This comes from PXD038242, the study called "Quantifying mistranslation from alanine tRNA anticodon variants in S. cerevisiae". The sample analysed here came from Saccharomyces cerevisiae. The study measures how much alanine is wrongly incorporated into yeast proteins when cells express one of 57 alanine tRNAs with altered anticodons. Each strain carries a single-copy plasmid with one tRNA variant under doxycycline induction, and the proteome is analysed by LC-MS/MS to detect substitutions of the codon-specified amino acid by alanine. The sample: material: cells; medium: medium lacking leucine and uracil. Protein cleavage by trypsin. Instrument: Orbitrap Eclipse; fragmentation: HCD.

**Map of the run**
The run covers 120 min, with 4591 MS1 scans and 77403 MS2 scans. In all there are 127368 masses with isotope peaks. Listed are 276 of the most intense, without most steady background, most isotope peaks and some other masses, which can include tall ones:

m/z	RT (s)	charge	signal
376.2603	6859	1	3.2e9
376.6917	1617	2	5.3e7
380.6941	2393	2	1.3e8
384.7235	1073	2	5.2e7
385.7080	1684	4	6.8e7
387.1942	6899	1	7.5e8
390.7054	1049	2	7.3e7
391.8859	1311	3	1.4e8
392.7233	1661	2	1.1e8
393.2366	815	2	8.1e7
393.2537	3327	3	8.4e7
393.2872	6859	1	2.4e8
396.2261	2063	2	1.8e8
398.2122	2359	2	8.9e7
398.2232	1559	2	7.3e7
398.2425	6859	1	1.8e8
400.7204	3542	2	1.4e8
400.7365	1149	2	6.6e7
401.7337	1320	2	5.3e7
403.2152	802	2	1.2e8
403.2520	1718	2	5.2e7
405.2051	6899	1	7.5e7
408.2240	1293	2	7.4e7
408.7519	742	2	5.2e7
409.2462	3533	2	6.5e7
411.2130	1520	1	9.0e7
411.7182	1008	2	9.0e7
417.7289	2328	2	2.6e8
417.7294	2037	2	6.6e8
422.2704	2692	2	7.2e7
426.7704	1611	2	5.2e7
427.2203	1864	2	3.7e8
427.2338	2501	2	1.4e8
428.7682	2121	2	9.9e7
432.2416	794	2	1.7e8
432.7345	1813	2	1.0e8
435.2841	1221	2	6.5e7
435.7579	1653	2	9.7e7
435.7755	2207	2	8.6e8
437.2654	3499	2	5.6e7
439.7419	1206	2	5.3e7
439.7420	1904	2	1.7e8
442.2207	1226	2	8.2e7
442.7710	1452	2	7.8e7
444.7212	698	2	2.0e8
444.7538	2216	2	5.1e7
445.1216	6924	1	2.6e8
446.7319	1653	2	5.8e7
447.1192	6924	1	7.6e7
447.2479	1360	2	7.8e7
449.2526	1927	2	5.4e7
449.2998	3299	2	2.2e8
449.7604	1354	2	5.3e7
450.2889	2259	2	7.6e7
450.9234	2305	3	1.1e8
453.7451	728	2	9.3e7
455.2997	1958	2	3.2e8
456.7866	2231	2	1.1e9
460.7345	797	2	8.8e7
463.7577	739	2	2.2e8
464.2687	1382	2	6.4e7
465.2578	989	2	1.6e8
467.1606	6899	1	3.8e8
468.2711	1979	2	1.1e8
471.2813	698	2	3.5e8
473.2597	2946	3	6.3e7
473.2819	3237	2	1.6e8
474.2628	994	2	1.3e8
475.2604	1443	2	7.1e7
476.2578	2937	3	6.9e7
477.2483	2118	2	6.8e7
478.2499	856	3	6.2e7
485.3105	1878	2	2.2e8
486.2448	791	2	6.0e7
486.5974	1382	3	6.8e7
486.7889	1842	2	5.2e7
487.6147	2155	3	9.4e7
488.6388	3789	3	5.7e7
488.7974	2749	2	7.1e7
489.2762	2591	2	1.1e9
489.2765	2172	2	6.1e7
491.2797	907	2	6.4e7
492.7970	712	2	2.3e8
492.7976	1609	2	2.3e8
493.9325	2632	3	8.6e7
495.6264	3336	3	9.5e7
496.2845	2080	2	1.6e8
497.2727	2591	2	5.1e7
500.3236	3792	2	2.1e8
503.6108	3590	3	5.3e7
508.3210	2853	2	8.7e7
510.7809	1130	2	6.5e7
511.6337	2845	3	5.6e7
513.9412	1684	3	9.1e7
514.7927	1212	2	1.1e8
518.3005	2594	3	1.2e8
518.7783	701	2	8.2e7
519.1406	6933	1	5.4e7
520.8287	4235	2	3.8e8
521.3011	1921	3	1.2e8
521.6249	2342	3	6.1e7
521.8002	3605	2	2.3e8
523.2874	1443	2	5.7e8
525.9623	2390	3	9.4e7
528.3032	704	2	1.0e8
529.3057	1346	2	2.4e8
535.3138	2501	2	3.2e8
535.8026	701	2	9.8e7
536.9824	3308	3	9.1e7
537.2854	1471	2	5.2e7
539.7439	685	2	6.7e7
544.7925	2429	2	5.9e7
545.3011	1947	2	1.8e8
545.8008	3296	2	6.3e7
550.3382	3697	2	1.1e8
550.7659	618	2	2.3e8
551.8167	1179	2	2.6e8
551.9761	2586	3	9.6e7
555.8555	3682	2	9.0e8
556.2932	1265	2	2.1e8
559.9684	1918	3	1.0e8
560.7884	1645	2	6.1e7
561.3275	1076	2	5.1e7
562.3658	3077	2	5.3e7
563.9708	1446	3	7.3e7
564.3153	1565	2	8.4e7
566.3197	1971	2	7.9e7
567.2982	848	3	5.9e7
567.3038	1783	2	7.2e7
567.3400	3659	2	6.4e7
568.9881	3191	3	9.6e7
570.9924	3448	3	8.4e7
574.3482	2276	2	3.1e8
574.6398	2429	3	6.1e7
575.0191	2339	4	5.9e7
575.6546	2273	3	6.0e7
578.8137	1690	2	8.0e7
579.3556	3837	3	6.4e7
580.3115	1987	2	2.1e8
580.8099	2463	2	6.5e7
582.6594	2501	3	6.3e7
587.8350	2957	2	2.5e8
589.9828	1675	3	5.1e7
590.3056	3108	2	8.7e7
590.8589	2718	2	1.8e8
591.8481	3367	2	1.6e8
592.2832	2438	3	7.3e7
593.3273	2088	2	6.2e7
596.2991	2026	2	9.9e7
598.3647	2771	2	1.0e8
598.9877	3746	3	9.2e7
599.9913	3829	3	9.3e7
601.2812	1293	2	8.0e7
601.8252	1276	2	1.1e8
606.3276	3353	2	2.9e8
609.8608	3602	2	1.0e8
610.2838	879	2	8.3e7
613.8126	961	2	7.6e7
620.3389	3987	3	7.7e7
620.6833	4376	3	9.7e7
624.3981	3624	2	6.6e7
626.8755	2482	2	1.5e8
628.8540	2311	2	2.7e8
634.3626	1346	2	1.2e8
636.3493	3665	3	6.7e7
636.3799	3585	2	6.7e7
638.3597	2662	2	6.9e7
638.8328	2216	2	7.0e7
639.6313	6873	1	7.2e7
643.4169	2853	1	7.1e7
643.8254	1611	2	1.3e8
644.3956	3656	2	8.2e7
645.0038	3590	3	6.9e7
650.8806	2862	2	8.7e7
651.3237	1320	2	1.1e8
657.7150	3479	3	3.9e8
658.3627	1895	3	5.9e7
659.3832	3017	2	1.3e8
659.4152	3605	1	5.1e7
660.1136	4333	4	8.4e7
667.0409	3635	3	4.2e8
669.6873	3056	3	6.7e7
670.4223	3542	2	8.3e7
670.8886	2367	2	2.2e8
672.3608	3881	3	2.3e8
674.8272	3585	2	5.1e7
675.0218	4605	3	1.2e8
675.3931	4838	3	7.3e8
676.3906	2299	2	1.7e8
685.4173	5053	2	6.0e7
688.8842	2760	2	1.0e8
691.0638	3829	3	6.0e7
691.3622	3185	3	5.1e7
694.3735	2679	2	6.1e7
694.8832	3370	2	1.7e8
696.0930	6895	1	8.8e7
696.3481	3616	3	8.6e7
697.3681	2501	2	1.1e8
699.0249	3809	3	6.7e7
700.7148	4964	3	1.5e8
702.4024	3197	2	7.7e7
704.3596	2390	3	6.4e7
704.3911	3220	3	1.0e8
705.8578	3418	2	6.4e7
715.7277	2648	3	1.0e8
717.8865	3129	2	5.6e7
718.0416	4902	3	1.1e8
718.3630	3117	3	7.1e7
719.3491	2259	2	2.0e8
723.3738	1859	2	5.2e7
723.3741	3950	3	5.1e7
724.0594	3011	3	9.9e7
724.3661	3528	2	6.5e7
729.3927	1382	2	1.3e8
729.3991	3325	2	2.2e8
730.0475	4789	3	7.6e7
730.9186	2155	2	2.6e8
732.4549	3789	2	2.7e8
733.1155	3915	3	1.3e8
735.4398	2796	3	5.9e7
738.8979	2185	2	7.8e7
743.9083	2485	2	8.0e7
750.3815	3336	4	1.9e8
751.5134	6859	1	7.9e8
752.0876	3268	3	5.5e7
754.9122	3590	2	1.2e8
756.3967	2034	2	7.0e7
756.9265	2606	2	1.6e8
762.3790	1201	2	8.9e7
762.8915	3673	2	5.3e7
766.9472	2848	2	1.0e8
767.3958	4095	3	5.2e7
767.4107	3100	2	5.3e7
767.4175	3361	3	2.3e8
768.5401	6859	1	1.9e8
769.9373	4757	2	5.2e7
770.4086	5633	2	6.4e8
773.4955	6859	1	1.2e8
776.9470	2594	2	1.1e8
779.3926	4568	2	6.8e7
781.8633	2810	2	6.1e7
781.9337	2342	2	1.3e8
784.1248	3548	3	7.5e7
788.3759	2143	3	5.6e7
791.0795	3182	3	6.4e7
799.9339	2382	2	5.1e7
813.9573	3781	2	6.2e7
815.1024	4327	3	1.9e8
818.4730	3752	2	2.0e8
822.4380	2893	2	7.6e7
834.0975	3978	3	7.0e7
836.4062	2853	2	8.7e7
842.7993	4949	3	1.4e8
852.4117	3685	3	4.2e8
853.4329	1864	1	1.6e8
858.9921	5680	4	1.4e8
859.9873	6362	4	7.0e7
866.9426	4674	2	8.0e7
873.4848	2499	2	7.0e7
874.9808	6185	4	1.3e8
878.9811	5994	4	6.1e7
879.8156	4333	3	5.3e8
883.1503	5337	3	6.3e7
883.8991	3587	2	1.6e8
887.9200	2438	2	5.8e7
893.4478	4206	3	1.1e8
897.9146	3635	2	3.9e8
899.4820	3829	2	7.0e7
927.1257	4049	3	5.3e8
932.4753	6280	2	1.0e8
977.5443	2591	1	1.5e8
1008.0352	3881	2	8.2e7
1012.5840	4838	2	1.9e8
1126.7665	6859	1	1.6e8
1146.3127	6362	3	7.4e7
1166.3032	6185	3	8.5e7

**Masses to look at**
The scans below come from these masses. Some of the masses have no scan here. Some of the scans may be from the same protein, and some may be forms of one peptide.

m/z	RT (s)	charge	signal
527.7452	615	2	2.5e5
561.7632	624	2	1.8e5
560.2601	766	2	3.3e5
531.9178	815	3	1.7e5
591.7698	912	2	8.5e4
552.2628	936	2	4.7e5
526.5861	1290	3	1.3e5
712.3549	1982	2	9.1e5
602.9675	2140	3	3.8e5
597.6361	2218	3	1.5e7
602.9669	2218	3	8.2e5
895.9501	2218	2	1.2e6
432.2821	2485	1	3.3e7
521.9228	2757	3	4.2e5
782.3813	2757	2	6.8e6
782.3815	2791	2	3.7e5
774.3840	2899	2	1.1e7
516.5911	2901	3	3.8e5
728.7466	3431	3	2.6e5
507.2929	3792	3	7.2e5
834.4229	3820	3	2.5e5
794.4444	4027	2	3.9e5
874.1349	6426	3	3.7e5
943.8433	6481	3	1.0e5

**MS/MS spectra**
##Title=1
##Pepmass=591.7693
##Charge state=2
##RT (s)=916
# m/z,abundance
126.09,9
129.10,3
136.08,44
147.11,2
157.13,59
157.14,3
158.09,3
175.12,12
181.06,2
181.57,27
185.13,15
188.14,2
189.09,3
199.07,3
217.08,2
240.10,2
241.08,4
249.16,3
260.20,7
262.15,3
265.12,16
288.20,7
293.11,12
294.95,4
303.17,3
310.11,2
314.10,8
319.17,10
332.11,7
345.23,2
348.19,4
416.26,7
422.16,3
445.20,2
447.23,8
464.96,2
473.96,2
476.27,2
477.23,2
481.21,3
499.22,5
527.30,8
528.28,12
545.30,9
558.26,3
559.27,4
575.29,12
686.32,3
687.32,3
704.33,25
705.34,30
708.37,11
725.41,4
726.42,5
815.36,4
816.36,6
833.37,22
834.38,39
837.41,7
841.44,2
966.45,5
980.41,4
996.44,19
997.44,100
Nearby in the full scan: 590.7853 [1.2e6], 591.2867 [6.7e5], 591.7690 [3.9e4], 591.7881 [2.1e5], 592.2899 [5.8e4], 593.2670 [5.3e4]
Possible identities:
#1 ESEEYEAK[Acetyl]R (confidence 0.99)
Annotation: 175.12 [y1] | 345.23 [y2] | 416.26 [y3] | 545.30 [y4] | 708.37 [y5] | 837.41 [y6] | 966.45 [y7] | 217.08 [b2] | 158.09 [y1-NH3] | 527.30 [y4-H2O] | 528.28 [y4-NH3] | 199.07 [b2-H2O] | 189.09 [a2] | 126.09 [imm(K(ac)-NH3)] | 136.08 [imm(Y)]

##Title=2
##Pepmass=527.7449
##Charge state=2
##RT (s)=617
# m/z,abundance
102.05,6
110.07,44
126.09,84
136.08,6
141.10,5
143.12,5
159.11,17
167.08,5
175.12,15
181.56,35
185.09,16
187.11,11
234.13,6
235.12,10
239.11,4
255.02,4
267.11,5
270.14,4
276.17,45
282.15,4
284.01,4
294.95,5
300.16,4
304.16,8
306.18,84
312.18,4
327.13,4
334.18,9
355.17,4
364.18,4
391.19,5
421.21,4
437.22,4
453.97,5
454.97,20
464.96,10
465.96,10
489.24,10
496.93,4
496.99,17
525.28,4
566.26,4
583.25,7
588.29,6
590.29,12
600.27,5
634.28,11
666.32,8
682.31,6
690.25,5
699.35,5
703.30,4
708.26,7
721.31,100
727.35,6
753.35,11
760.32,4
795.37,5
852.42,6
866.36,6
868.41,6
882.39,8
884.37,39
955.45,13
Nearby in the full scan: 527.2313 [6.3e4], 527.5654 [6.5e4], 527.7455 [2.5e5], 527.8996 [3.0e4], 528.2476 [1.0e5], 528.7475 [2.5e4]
Possible identities:
#1 K[Acetyl]YSNEDTR (confidence 0.99)
Annotation: 175.12 [y1] | 276.17 [y2] | 391.19 [y3] | 634.28 [y5] | 721.31 [y6] | 884.37 [y7] | 334.18 [b2] | 421.21 [b3] | 703.30 [y6-H2O] | 866.36 [y7-H2O] | 143.12 [a1] | 306.18 [a2] | 102.05 [imm(E)] | 126.09 [imm(K(ac)-NH3)] | 136.08 [imm(Y)]

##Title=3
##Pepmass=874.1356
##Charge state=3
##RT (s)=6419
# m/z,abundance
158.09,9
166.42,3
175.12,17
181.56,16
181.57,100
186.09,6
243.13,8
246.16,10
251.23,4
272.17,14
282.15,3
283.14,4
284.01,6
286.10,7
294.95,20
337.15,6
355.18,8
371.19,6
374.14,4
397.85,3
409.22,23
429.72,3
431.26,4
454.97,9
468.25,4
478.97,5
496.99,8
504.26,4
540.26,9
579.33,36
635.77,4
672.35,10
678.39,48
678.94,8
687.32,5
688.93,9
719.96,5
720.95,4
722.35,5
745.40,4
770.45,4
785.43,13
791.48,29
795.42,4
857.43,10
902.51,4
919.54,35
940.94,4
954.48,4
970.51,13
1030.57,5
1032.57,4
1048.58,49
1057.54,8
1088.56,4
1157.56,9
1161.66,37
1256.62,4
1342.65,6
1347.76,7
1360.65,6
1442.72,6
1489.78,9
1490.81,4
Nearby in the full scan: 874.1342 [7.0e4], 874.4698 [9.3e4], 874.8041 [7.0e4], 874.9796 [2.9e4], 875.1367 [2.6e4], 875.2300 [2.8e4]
Possible identities:
#1 NAPAWFK[Acetyl]LSSESVIEQIVK[Acetyl]YAR (confidence 0.90)
Annotation: 175.12 [y1] | 246.16 [y2] | 409.22 [y3] | 579.33 [y4] | 678.39 [y5] | 791.48 [y6] | 919.54 [y7] | 1048.58 [y8] | 1161.66 [y9] | 1347.76 [y11] | 186.09 [b2] | 283.14 [b3] | 540.26 [b5] | 687.32 [b6] | 857.43 [b7] | 970.51 [b8] | 1057.54 [b9] | 1360.65 [b12] | 902.51 [y7-NH3] | 1030.57 [y8-H2O] | 337.15 [b4-NH3] | 1342.65 [b12-H2O] | 158.09 [a2] | 243.13 [int. IE] | 355.18 [int. PAW] | 371.19 [int. IEQ] | 431.26 [int. FK[Acetyl]L] | 504.26 [int. WFK[Acetyl]] | 672.35 [int. PAWFK[Acetyl]] | 785.43 [int. PAWFK[Acetyl]L]

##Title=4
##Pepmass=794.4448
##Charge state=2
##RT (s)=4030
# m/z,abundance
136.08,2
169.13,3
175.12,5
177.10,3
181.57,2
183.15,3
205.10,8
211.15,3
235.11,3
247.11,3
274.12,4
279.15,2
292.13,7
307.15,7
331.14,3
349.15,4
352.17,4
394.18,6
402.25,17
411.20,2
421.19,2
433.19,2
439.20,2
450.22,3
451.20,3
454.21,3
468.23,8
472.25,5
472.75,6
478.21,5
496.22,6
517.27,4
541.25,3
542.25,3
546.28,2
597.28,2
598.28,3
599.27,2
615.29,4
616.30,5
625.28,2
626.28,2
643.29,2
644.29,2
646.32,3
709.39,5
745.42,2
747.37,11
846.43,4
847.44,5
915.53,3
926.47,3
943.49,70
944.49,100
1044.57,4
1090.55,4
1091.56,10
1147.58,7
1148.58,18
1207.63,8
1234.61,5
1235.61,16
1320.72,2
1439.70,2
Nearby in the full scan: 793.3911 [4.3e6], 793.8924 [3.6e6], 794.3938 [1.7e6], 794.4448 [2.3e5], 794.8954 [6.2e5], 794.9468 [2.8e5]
Possible identities:
#1 GLPLYEK[Acetyl]NTLLER (confidence 0.90)
Annotation: 175.12 [y1] | 745.42 [y6] | 915.53 [y7] | 1044.57 [y8] | 1207.63 [y9] | 1320.72 [y10] | 709.39 [y11^2] | 136.08 [imm(Y)]

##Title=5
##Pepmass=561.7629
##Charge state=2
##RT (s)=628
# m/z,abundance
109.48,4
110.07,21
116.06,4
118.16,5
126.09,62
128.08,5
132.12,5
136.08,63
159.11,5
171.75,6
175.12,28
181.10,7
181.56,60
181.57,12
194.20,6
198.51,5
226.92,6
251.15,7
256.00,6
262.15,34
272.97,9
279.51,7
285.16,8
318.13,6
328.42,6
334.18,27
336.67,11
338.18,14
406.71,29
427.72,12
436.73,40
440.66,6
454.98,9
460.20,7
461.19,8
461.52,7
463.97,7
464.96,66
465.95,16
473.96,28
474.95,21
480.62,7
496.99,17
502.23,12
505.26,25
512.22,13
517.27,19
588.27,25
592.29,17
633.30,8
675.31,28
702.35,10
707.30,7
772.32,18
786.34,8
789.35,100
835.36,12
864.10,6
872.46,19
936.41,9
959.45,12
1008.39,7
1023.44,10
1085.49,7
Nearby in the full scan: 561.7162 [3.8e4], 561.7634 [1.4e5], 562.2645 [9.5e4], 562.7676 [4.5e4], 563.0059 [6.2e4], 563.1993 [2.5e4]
Possible identities:
#1 YK[Acetyl]NSPNDSR (confidence 0.99)
Annotation: 175.12 [y1] | 262.15 [y2] | 588.27 [y5] | 675.31 [y6] | 789.35 [y7] | 959.45 [y8] | 334.18 [b2] | 772.32 [y7-NH3] | 126.09 [imm(K(ac)-NH3)] | 136.08 [imm(Y)]

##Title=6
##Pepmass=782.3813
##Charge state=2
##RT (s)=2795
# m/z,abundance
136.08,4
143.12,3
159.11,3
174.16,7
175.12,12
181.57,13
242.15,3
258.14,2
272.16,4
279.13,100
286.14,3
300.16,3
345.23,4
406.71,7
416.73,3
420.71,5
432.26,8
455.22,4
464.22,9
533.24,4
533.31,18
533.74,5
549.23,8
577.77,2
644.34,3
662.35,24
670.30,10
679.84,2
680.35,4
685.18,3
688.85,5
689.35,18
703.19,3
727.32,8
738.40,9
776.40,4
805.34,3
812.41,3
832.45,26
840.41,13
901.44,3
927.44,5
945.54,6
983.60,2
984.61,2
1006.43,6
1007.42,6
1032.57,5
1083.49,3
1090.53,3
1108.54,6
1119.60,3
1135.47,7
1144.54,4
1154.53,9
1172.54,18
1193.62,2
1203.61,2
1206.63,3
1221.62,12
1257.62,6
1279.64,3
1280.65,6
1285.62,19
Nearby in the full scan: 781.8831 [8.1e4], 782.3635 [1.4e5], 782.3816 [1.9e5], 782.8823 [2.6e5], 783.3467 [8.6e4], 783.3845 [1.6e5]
Possible identities:
#1 M[Oxidation]HSAGK[Acetyl]GISSSAIPY (confidence 0.95)
Annotation: 279.13 [y2] | 670.30 [b6] | 727.32 [b7] | 840.41 [b8] | 420.71 [b8^2] | 927.44 [b9] | 464.22 [b9^2] | 1172.54 [b12] | 1285.62 [b13] | 776.40 [b8-CH4SO] | 455.22 [b9-H2O^2] | 1083.49 [b11-H2O] | 1108.54 [b12-CH4SO] | 1154.53 [b12-H2O] | 577.77 [b12-H2O^2] | 1221.62 [b13-CH4SO] | 812.41 [a8] | 1144.54 [a12] | 1257.62 [a13] | 258.14 [int. GIS] | 272.16 [int. SAI] | 136.08 [imm(Y)] | 143.12 [imm(K(ac))]

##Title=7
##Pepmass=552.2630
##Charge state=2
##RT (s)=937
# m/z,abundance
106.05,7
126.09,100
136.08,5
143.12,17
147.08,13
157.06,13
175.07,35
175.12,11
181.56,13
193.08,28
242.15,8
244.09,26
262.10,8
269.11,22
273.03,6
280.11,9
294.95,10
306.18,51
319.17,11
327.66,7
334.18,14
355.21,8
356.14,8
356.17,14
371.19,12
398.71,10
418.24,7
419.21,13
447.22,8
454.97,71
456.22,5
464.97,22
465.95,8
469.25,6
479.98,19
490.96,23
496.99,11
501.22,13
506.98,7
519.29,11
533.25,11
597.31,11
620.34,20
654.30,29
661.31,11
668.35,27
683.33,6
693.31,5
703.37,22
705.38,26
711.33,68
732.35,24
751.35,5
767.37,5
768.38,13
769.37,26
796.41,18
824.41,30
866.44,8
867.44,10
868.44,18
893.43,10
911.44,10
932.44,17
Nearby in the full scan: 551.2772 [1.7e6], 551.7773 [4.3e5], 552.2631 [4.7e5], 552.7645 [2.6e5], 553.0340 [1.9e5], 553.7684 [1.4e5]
Possible identities:
#1 MHSAGK[Acetyl]GISSS (confidence 0.99)
Annotation: 106.05 [y1] | 193.08 [y2] | 280.11 [y3] | 269.11 [b2] | 356.14 [b3] | 654.30 [b6] | 327.66 [b6^2] | 711.33 [b7] | 356.17 [b7^2] | 824.41 [b8] | 911.44 [b9] | 456.22 [b9^2] | 175.07 [y2-H2O] | 262.10 [y3-H2O] | 693.31 [b7-H2O] | 893.43 [b9-H2O] | 447.22 [b9-H2O^2] | 683.33 [a7] | 796.41 [a8] | 126.09 [imm(K(ac)-NH3)] | 143.12 [imm(K(ac))]

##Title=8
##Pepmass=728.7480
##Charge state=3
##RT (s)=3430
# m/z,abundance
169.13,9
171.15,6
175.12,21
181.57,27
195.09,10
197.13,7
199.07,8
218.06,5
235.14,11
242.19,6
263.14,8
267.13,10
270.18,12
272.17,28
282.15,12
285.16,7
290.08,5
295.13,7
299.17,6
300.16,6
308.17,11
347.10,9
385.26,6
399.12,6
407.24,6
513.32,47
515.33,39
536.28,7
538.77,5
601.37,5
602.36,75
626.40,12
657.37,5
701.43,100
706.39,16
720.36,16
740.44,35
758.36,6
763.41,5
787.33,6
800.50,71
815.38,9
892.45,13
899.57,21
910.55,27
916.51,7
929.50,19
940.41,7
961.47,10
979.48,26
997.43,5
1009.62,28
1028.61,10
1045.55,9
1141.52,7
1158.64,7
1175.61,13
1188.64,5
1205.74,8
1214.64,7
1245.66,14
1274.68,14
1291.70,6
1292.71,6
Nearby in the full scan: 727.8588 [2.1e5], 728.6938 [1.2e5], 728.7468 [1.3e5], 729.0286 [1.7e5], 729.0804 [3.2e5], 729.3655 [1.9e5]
Possible identities:
#1 GHIVEK[Acetyl]GESPVVK[Acetyl]NLGAIPR (confidence 0.90)
Annotation: 175.12 [y1] | 272.17 [y2] | 385.26 [y3] | 513.32 [y5] | 626.40 [y6] | 740.44 [y7] | 910.55 [y8] | 1009.62 [y9] | 1205.74 [y11] | 195.09 [b2] | 308.17 [b3] | 407.24 [b4] | 536.28 [b5] | 706.39 [b6] | 763.41 [b7] | 892.45 [b8] | 979.48 [b9] | 538.77 [b10^2] | 1175.61 [b11] | 1274.68 [b12] | 961.47 [b9-H2O] | 285.16 [int. NLG]

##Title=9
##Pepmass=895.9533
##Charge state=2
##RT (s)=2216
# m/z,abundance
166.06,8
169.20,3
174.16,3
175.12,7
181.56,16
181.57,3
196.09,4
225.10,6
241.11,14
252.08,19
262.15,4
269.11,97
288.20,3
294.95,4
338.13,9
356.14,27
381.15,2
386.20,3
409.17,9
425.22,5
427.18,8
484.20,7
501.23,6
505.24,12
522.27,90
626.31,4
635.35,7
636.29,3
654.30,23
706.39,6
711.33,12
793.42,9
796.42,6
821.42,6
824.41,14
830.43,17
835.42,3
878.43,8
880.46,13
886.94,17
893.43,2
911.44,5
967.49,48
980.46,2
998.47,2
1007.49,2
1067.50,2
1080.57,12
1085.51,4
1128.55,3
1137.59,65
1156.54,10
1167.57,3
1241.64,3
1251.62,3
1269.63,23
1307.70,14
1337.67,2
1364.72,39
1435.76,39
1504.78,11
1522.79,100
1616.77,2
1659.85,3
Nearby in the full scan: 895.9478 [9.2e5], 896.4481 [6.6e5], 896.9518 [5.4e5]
Relative to scan 7, the neutral mass is about 687.38 Da heavier. Shared peaks include scan 7's b2, b3, b6, b7, b8 and b9. Moved by the same mass: scan 7's y1 to 793.42 (y7 here), y2 to 880.46 (y8 here), y3 to 967.49 (y9 here).
Possible identities:
#1 MHSAGK[Acetyl]GISSSAIPYSR (confidence 0.99)
Annotation: 175.12 [y1] | 262.15 [y2] | 425.22 [y3] | 522.27 [y4] | 635.35 [y5] | 706.39 [y6] | 793.42 [y7] | 880.46 [y8] | 967.49 [y9] | 1080.57 [y10] | 1137.59 [y11] | 1307.70 [y12] | 1364.72 [y13] | 1435.76 [y14] | 1522.79 [y15] | 1659.85 [y16] | 830.43 [y16^2] | 269.11 [b2] | 356.14 [b3] | 427.18 [b4] | 484.20 [b5] | 654.30 [b6] | 711.33 [b7] | 824.41 [b8] | 911.44 [b9] | 998.47 [b10] | 1085.51 [b11] | 1156.54 [b12] | 1269.63 [b13] | 1616.77 [b16] | 505.24 [y4-NH3] | 1504.78 [y15-H2O] | 821.42 [y16-H2O^2] | 338.13 [b3-H2O] | 409.17 [b4-H2O] | 636.29 [b6-H2O] | 893.43 [b9-H2O] | 980.46 [b10-H2O] | 1067.50 [b11-H2O] | 1251.62 [b13-H2O] | 626.31 [b13-H2O^2] | 241.11 [a2] | 796.42 [a8] | 1128.55 [a12] | 1241.64 [a13] | 886.94 [precursor-H2O^2] | 225.10 [int. HS] | 386.20 [int. SAGK[Acetyl]]

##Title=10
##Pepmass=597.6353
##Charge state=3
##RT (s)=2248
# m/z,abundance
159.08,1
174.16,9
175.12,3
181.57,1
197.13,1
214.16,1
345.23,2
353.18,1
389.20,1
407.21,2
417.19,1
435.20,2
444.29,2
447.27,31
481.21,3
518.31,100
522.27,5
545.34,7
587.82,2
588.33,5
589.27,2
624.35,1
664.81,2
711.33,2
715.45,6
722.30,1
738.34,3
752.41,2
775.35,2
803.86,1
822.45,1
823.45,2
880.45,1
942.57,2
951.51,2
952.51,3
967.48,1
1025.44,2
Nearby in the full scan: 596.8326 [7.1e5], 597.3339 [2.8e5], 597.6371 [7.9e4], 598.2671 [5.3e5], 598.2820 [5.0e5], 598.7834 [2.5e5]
Same neutral mass as scan 9, at another charge. Shared peaks include that scan's b7, y1, y4, y8 and y9.
Possible identities:
#1 MHSAGK[Acetyl]GISSSAIPYSR (confidence 0.80)
#2 [Acetyl]-MHSAGKGISSSAIPYSR (confidence 0.10)
Annotation for the first candidate: 175.12 [y1] | 522.27 [y4] | 880.45 [y8] | 967.48 [y9] | 711.33 [b7] | 407.21 [y3-H2O]

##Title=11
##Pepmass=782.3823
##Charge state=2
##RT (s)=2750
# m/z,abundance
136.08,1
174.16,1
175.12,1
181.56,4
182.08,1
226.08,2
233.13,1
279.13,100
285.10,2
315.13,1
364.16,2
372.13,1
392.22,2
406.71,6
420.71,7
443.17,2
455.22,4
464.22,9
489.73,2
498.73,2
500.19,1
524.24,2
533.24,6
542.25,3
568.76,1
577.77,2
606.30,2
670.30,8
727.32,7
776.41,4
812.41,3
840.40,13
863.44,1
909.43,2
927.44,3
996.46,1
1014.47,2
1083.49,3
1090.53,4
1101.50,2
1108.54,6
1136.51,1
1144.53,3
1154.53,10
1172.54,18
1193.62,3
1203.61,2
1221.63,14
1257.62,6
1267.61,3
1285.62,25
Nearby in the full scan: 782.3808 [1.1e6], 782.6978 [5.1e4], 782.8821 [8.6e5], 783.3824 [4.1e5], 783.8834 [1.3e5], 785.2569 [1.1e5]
Same precursor as scan 6. Recurring here: scan 6's b7, b8, b8^2, b9, b9^2, b12, b13 and y2.
Possible identities:
#1 M[Oxidation]HSAGK[Acetyl]GISSSAIPY (confidence 0.95)
Annotation: 182.08 [y1] | 279.13 [y2] | 392.22 [y3] | 285.10 [b2] | 372.13 [b3] | 443.17 [b4] | 500.19 [b5] | 670.30 [b6] | 727.32 [b7] | 364.16 [b7^2] | 840.40 [b8] | 420.71 [b8^2] | 927.44 [b9] | 464.22 [b9^2] | 1014.47 [b10] | 1101.50 [b11] | 1172.54 [b12] | 1285.62 [b13] | 606.30 [b6-CH4SO] | 776.41 [b8-CH4SO] | 863.44 [b9-CH4SO] | 909.43 [b9-H2O] | 455.22 [b9-H2O^2] | 996.46 [b10-H2O] | 498.73 [b10-H2O^2] | 1083.49 [b11-H2O] | 542.25 [b11-H2O^2] | 1108.54 [b12-CH4SO] | 1154.53 [b12-H2O] | 577.77 [b12-H2O^2] | 1221.63 [b13-CH4SO] | 1267.61 [b13-H2O] | 812.41 [a8] | 1257.62 [a13] | 136.08 [imm(Y)]

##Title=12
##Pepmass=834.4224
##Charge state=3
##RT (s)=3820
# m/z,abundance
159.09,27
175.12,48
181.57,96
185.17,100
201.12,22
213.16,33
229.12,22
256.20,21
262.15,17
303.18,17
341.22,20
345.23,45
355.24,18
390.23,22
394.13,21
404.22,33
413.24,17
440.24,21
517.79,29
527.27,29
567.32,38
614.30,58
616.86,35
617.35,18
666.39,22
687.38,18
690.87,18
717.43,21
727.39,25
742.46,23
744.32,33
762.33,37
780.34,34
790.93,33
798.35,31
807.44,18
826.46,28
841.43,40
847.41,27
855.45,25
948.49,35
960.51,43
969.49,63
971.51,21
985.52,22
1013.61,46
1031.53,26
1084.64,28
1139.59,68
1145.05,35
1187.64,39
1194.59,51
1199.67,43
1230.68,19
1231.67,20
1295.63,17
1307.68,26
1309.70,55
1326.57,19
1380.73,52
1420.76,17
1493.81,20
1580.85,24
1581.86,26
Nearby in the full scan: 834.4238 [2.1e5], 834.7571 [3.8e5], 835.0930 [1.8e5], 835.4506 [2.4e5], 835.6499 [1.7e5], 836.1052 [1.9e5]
Possible identities:
#1 IVDDYWESLAK[Acetyl]K[Acetyl]QNLSSHQR (confidence 0.90)
Annotation: 175.12 [y1] | 303.18 [y2] | 440.24 [y3] | 527.27 [y4] | 614.30 [y5] | 727.39 [y6] | 841.43 [y7] | 969.49 [y8] | 1139.59 [y9] | 1309.70 [y10] | 1380.73 [y11] | 690.87 [y11^2] | 1493.81 [y12] | 1580.85 [y13] | 790.93 [y13^2] | 855.45 [y14^2] | 948.49 [y15^2] | 1145.05 [y18^2] | 1194.59 [y19^2] | 213.16 [b2] | 185.17 [a2] | 201.12 [int. SL] | 341.22 [int. K[Acetyl]K[Acetyl]] | 355.24 [int. LAK[Acetyl]] | 394.13 [int. DDY] | 159.09 [imm(W)] | 1581.86 [y13+i]

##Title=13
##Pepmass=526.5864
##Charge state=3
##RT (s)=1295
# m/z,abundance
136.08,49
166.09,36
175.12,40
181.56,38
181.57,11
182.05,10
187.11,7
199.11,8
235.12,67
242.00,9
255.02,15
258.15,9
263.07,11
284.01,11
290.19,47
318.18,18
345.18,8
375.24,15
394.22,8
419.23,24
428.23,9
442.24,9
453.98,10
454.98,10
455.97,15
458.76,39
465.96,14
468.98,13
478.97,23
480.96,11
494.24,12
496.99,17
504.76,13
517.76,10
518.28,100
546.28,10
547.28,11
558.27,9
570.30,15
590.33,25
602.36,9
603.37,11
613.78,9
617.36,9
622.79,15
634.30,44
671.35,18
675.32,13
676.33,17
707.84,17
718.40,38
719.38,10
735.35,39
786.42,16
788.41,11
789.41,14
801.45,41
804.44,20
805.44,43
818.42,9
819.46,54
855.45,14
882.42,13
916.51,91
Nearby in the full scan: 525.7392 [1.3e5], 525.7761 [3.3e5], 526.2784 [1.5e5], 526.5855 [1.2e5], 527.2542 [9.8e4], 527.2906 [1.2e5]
Possible identities:
#1 YK[Acetyl]EEMHQSLSQR (confidence 0.90)
Annotation: 175.12 [y1] | 590.33 [y5] | 855.45 [y7] | 428.23 [y7^2] | 558.27 [y9^2] | 622.79 [y10^2] | 707.84 [y11^2] | 613.78 [y10-H2O^2] | 136.08 [imm(Y)]
Further peaks fit a co-eluting peptide: HPTTIESLR, charge 2, m/z 527.29; its peaks: 235.12 [b2] | 375.24 [y3] | 617.36 [y5] | 819.46 [y7] | 916.51 [y8]

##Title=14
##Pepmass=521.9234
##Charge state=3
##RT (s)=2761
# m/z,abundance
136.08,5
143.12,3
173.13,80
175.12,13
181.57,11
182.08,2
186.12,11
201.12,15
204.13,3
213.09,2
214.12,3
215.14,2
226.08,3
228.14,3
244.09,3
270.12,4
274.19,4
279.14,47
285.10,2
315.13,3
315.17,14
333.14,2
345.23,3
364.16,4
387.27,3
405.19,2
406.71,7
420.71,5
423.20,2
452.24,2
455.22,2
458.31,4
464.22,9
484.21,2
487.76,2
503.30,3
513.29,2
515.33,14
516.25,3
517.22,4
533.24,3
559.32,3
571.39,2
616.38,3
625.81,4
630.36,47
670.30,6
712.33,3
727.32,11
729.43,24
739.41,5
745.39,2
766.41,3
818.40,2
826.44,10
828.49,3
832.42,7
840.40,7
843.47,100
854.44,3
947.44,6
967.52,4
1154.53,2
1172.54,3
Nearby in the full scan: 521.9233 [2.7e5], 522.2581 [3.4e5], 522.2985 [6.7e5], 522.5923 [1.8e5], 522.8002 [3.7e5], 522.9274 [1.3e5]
The same neutral mass as scan 6, in a different charge state. Shared peaks include scan 6's b6, b7, b8, b8^2, b9^2, b12 and y2.
Possible identities:
#1 M[Oxidation]HSAGK[Acetyl]GISSSAIPY (confidence 0.98)
Annotation: 182.08 [y1] | 279.14 [y2] | 285.10 [b2] | 670.30 [b6] | 727.32 [b7] | 364.16 [b7^2] | 840.40 [b8] | 420.71 [b8^2] | 464.22 [b9^2] | 1172.54 [b12] | 455.22 [b9-H2O^2] | 1154.53 [b12-H2O] | 136.08 [imm(Y)] | 143.12 [imm(K(ac))]

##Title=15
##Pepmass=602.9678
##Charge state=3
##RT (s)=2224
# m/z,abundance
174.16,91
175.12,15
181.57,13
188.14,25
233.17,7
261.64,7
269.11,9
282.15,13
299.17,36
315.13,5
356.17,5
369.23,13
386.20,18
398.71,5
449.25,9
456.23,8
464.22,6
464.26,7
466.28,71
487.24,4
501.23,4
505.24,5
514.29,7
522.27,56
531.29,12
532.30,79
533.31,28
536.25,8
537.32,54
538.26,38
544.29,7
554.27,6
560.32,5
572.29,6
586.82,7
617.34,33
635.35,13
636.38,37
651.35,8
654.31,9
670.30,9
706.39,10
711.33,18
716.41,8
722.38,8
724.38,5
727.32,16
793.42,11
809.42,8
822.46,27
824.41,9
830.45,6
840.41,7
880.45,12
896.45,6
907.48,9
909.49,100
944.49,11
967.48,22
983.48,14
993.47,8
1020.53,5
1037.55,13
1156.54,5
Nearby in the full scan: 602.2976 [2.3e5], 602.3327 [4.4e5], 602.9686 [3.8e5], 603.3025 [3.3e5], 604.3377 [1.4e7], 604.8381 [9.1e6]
Compared with scan 9, this peptide measures about 15.99 Da heavier. Recurring here: scan 9's y1, y4, y5, y6, y7, y8 and y9. Moved by the same mass: that scan's b6 to 670.30, b7 to 727.32, b8 to 840.41.
Possible identities:
#1 M[Oxidation]HSAGK[Acetyl]GISSSAIPYSR (confidence 0.95)
Annotation: 175.12 [y1] | 522.27 [y4] | 261.64 [y4^2] | 635.35 [y5] | 706.39 [y6] | 793.42 [y7] | 880.45 [y8] | 967.48 [y9] | 670.30 [b6] | 727.32 [b7] | 840.41 [b8] | 464.22 [b9^2] | 505.24 [y4-NH3] | 617.34 [y5-H2O]

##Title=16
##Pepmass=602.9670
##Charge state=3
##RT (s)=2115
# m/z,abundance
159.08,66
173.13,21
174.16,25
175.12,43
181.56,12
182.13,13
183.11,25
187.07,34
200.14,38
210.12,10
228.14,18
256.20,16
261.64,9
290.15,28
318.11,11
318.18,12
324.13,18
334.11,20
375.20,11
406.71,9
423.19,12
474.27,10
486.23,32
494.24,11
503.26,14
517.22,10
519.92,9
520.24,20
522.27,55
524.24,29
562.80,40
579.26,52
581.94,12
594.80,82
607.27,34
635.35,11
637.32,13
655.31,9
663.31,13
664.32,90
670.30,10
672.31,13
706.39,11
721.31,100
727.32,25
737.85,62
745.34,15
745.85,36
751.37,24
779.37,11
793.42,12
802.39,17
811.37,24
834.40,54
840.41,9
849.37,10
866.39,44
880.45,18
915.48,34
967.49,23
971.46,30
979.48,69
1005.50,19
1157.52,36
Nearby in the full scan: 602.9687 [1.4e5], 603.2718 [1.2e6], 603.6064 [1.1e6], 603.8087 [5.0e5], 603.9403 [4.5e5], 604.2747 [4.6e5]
Same precursor as scan 15, but 2 min earlier. The peaks in common include that scan's y1, y4, y4^2, y5, y6, y7, y8 and y9.
Possible identities:
#1 M[Oxidation]HSAGK[Acetyl]GISSSAIPYSR (confidence 0.90)
Annotation: 175.12 [y1] | 522.27 [y4] | 261.64 [y4^2] | 635.35 [y5] | 318.18 [y5^2] | 706.39 [y6] | 793.42 [y7] | 880.45 [y8] | 967.49 [y9] | 670.30 [b6] | 727.32 [b7] | 840.41 [b8]
Further peaks fit a co-eluting peptide: QVLDNLTM[Oxidation]EK, charge 2, m/z 603.81; its peaks: 228.14 [b2] | 423.19 [y3] | 524.24 [y4] | 637.32 [y5] | 751.37 [y6] | 866.39 [y7] | 979.48 [y8]

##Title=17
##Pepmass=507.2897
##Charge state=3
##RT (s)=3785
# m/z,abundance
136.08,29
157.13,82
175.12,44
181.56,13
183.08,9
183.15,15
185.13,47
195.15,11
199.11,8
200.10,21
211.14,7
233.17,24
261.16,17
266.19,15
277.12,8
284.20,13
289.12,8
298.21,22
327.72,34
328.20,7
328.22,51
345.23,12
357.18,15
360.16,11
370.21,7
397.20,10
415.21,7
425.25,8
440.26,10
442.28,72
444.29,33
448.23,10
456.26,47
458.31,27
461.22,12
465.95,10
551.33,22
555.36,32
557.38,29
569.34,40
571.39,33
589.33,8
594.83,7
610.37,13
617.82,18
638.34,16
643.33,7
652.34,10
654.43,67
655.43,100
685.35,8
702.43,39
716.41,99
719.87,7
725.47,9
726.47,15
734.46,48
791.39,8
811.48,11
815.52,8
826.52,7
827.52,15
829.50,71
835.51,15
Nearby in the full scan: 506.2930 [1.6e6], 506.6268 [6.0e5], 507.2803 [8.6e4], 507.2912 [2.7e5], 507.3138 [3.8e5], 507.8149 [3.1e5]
Possible identities:
#1 DAK[Acetyl]TNLTYIK[Acetyl]LR (confidence 0.35)
#2 none of these (confidence 0.65)
Annotation: 175.12 [y1] | 458.31 [y3] | 571.39 [y4] | 734.46 [y5] | 835.51 [y6] | 357.18 [b3] | 685.35 [b6] | 136.08 [imm(Y)]

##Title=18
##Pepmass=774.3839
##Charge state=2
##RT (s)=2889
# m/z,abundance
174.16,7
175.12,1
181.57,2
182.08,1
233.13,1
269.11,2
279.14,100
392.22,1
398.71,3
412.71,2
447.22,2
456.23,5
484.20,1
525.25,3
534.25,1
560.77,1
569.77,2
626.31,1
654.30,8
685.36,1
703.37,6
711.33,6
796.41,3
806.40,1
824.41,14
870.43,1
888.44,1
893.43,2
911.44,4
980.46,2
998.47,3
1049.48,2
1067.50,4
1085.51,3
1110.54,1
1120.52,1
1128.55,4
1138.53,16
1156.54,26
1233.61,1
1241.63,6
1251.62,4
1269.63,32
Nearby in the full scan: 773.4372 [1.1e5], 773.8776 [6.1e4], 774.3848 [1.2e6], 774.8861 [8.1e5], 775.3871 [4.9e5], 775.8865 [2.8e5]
Compared with scan 6, the neutral mass is about 15.99 Da lighter. The peaks in common include that scan's y2. Moved by the same mass, divided by the ion's charge: that scan's b6 to 654.30, b7 to 711.33, b8 to 824.41, b8^2 to 412.71, b9 to 911.44.
Possible identities:
#1 MHSAGK[Acetyl]GISSSAIPY (confidence 0.99)
Annotation: 182.08 [y1] | 279.14 [y2] | 392.22 [y3] | 269.11 [b2] | 484.20 [b5] | 654.30 [b6] | 711.33 [b7] | 824.41 [b8] | 412.71 [b8^2] | 911.44 [b9] | 456.23 [b9^2] | 998.47 [b10] | 1085.51 [b11] | 1156.54 [b12] | 1269.63 [b13] | 806.40 [b8-H2O] | 893.43 [b9-H2O] | 447.22 [b9-H2O^2] | 980.46 [b10-H2O] | 1067.50 [b11-H2O] | 534.25 [b11-H2O^2] | 1138.53 [b12-H2O] | 569.77 [b12-H2O^2] | 1251.62 [b13-H2O] | 626.31 [b13-H2O^2] | 796.41 [a8] | 1128.55 [a12] | 1241.63 [a13]

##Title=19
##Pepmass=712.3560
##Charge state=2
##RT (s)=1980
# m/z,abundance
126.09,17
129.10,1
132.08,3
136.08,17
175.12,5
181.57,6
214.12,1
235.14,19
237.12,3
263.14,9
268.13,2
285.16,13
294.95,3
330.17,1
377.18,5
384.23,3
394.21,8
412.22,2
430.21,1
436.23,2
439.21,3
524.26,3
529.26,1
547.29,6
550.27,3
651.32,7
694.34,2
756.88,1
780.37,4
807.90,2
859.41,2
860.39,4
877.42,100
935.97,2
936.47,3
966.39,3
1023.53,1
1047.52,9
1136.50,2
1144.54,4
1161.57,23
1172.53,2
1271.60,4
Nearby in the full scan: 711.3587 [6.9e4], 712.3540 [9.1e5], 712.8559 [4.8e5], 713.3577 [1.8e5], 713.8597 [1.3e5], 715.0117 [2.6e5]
Possible identities:
#1 YVNK[Acetyl]PETNFNR (confidence 0.99)
Annotation: 175.12 [y1] | 436.23 [y3] | 550.27 [y4] | 651.32 [y5] | 780.37 [y6] | 877.42 [y7] | 439.21 [y7^2] | 1047.52 [y8] | 524.26 [y8^2] | 1161.57 [y9] | 263.14 [b2] | 377.18 [b3] | 547.29 [b4] | 859.41 [y7-H2O] | 860.39 [y7-NH3] | 430.21 [y7-H2O^2] | 1144.54 [y9-NH3] | 235.14 [a2] | 214.12 [int. VN] | 285.16 [int. NK[Acetyl]] | 384.23 [int. VNK[Acetyl]] | 126.09 [imm(K(ac)-NH3)] | 136.08 [imm(Y)]

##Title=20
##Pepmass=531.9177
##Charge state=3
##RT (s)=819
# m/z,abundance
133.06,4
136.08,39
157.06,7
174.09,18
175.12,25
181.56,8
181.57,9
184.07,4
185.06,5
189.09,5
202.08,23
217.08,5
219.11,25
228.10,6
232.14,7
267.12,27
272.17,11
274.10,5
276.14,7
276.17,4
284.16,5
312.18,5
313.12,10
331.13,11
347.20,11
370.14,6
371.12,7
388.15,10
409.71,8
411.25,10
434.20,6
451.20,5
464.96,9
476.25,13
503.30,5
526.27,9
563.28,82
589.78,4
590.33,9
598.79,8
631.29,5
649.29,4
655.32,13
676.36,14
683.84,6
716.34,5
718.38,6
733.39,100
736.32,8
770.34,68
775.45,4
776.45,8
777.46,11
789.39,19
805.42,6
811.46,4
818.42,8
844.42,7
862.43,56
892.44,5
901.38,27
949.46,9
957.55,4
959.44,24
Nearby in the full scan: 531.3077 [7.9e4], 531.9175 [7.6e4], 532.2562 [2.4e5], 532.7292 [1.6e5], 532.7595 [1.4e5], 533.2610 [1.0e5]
Possible identities:
#1 YK[Acetyl]EEM[Oxidation]HQSLSQR (confidence 0.85)
#2 none of these (confidence 0.15)
Annotation: 175.12 [y1] | 503.30 [y4] | 590.33 [y5] | 718.38 [y6] | 136.08 [imm(Y)]
Further peaks fit a co-eluting peptide: NSEGISEATR, charge 2, m/z 532.26; its peaks: 202.08 [b2] | 276.17 [y2] | 331.13 [b3] | 347.20 [y3] | 388.15 [b4] | 476.25 [y4] | 563.28 [y5] | 676.36 [y6] | 733.39 [y7] | 862.43 [y8] | 949.46 [y9]

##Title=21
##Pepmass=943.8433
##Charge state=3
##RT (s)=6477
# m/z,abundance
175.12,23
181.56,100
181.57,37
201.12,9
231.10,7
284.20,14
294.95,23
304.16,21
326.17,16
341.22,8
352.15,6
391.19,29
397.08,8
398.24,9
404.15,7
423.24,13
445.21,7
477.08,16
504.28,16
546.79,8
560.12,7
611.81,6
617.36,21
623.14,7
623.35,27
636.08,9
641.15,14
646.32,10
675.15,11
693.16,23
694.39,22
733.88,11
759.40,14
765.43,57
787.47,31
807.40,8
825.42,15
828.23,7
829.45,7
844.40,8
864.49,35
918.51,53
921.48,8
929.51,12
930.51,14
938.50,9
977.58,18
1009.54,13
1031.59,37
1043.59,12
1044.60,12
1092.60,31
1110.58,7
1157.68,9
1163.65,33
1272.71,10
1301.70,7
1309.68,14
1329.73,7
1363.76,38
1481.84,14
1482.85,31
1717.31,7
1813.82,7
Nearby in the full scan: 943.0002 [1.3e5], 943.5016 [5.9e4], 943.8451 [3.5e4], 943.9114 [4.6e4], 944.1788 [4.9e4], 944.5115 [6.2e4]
Possible identities:
#1 LK[Acetyl]NYTYLATENISLADLVAASIFTR (confidence 0.95)
Annotation: 175.12 [y1] | 423.24 [y3] | 623.35 [y5] | 694.39 [y6] | 765.43 [y7] | 864.49 [y8] | 977.58 [y9] | 1092.60 [y10] | 1163.65 [y11] | 1363.76 [y13] | 284.20 [b2] | 398.24 [b3] | 825.42 [b6] | 938.50 [b7] | 1009.54 [b8] | 1110.58 [b9] | 733.88 [b12^2] | 807.40 [b6-H2O] | 921.48 [b7-NH3] | 546.79 [b9-H2O^2]

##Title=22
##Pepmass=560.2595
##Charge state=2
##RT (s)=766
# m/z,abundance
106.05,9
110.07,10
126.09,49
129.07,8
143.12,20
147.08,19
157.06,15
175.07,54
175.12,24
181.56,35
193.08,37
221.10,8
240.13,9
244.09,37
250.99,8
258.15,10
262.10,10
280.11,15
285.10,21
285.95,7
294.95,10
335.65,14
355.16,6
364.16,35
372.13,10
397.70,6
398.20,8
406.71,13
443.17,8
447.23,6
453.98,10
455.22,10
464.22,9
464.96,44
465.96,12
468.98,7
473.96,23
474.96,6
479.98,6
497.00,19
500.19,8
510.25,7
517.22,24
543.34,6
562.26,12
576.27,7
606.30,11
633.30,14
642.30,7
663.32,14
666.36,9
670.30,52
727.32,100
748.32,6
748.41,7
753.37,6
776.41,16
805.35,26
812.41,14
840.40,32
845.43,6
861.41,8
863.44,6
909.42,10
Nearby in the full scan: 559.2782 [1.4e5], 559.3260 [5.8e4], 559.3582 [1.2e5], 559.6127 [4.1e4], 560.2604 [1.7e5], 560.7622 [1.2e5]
Compared with scan 7, this peptide measures about 15.99 Da heavier. The peaks in common include scan 7's y1, y2 and y3. Moved by the same mass, divided by the ion's charge: scan 7's b2 to 285.10, b3 to 372.13, b6 to 670.30, b6^2 to 335.65, b7 to 727.32.
Possible identities:
#1 M[Oxidation]HSAGK[Acetyl]GISSS (confidence 0.98)
Annotation: 106.05 [y1] | 193.08 [y2] | 280.11 [y3] | 285.10 [b2] | 372.13 [b3] | 443.17 [b4] | 500.19 [b5] | 670.30 [b6] | 335.65 [b6^2] | 727.32 [b7] | 364.16 [b7^2] | 840.40 [b8] | 464.22 [b9^2] | 175.07 [y2-H2O] | 262.10 [y3-H2O] | 221.10 [b2-CH4SO] | 606.30 [b6-CH4SO] | 663.32 [b7-CH4SO] | 355.16 [b7-H2O^2] | 776.41 [b8-CH4SO] | 863.44 [b9-CH4SO] | 909.42 [b9-H2O] | 455.22 [b9-H2O^2] | 812.41 [a8] | 129.07 [int. AG] | 240.13 [int. GIS-H2O] | 258.15 [int. GIS] | 110.07 [imm(H)] | 126.09 [imm(K(ac)-NH3)] | 143.12 [imm(K(ac))]

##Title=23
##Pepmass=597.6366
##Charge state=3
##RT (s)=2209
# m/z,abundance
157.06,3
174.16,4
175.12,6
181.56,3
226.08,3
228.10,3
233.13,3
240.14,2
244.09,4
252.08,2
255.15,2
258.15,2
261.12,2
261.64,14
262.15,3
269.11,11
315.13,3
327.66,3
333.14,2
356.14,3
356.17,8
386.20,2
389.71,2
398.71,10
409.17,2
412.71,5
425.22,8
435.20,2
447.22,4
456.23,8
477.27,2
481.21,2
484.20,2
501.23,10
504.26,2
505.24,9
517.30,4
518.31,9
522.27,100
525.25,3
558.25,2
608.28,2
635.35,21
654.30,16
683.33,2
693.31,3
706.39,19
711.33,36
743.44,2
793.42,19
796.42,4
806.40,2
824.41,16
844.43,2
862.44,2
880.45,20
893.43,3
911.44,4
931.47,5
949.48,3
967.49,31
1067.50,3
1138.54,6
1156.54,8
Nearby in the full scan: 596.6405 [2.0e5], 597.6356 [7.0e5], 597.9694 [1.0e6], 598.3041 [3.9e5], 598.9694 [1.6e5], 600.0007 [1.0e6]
Same neutral mass as scan 9, in a different charge state and at about the same time. The peaks in common include scan 9's y2, y3, y4, y5, y6, y7, y8 and y9.
Possible identities:
#1 MHSAGK[Acetyl]GISSSAIPYSR (confidence 0.98)
Annotation: 175.12 [y1] | 262.15 [y2] | 425.22 [y3] | 522.27 [y4] | 261.64 [y4^2] | 635.35 [y5] | 706.39 [y6] | 793.42 [y7] | 880.45 [y8] | 967.49 [y9] | 269.11 [b2] | 356.14 [b3] | 484.20 [b5] | 654.30 [b6] | 327.66 [b6^2] | 711.33 [b7] | 356.17 [b7^2] | 824.41 [b8] | 412.71 [b8^2] | 911.44 [b9] | 456.23 [b9^2] | 1156.54 [b12] | 504.26 [y4-H2O] | 505.24 [y4-NH3] | 862.44 [y8-H2O] | 949.48 [y9-H2O] | 409.17 [b4-H2O] | 693.31 [b7-H2O] | 806.40 [b8-H2O] | 893.43 [b9-H2O] | 447.22 [b9-H2O^2] | 1067.50 [b11-H2O] | 1138.54 [b12-H2O] | 683.33 [a7] | 796.42 [a8] | 233.13 [int. PY-CO] | 240.14 [int. GIS-H2O] | 258.15 [int. GIS] | 261.12 [int. PY] | 333.14 [int. SSSA] | 386.20 [int. SAGK[Acetyl]]

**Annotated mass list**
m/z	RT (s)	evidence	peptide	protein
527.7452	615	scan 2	K[Acetyl]YSNEDTR	CAM1
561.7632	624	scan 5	YK[Acetyl]NSPNDSR	SGV1
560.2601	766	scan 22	M[Oxidation]HSAGK[Acetyl]GISSS	RPS13
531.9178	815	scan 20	YK[Acetyl]EEM[Oxidation]HQSLSQR	SGV1
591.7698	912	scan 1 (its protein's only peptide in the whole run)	ESEEYEAK[Acetyl]R	SPP381 (rests on one peptide)
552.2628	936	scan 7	MHSAGK[Acetyl]GISSS	RPS13
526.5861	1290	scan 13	YK[Acetyl]EEMHQSLSQR	SGV1
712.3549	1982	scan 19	YVNK[Acetyl]PETNFNR	SGV1
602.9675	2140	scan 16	M[Oxidation]HSAGK[Acetyl]GISSSAIPYSR	RPS13
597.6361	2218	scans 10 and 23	MHSAGK[Acetyl]GISSSAIPYSR	RPS13
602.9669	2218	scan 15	M[Oxidation]HSAGK[Acetyl]GISSSAIPYSR	RPS13
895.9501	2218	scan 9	MHSAGK[Acetyl]GISSSAIPYSR	RPS13
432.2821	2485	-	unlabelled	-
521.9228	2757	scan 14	M[Oxidation]HSAGK[Acetyl]GISSSAIPY	RPS13
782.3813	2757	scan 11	M[Oxidation]HSAGK[Acetyl]GISSSAIPY	RPS13
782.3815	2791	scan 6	M[Oxidation]HSAGK[Acetyl]GISSSAIPY	RPS13
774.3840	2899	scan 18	MHSAGK[Acetyl]GISSSAIPY	RPS13
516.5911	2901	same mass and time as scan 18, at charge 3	MHSAGK[Acetyl]GISSSAIPY	RPS13
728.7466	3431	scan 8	GHIVEK[Acetyl]GESPVVK[Acetyl]NLGAIPR	SGV1
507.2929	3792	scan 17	DAK[Acetyl]TNLTYIK[Acetyl]LR (only a guess)	SGV1, if the peptide is right
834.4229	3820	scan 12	IVDDYWESLAK[Acetyl]K[Acetyl]QNLSSHQR	SWP82
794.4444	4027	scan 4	GLPLYEK[Acetyl]NTLLER	SWP82
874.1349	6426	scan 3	NAPAWFK[Acetyl]LSSESVIEQIVK[Acetyl]YAR	RPS13
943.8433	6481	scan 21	LK[Acetyl]NYTYLATENISLADLVAASIFTR	CAM1

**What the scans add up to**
- Scans 2 and 21: 2 peptides of Elongation factor 1-gamma 1 (CAM1, P29547). These scans cover residues 147-171 and 274-281 of its 415 residues.
- Scans 3, 6, 7, 9, 10, 11, 14, 15, 16, 18, 22 and 23: 4 peptides of Small ribosomal subunit protein uS15 (RPS13, P05756). These scans cover residues 4-42 of its 151 residues.
- Scans 4 and 12: 2 peptides of SWI/SNF global transcription activator complex subunit SWP82 (SWP82, P43554). These scans cover residues 206-225 and 445-457 of its 623 residues.
- Scans 5, 8, 13, 19 and 20: 4 peptides of Serine/threonine-protein kinase BUR1 (SGV1, P23293). These scans cover residues 391-402, 409-428, 546-554 and 560-570 of its 657 residues. Scan 17 may belong here too.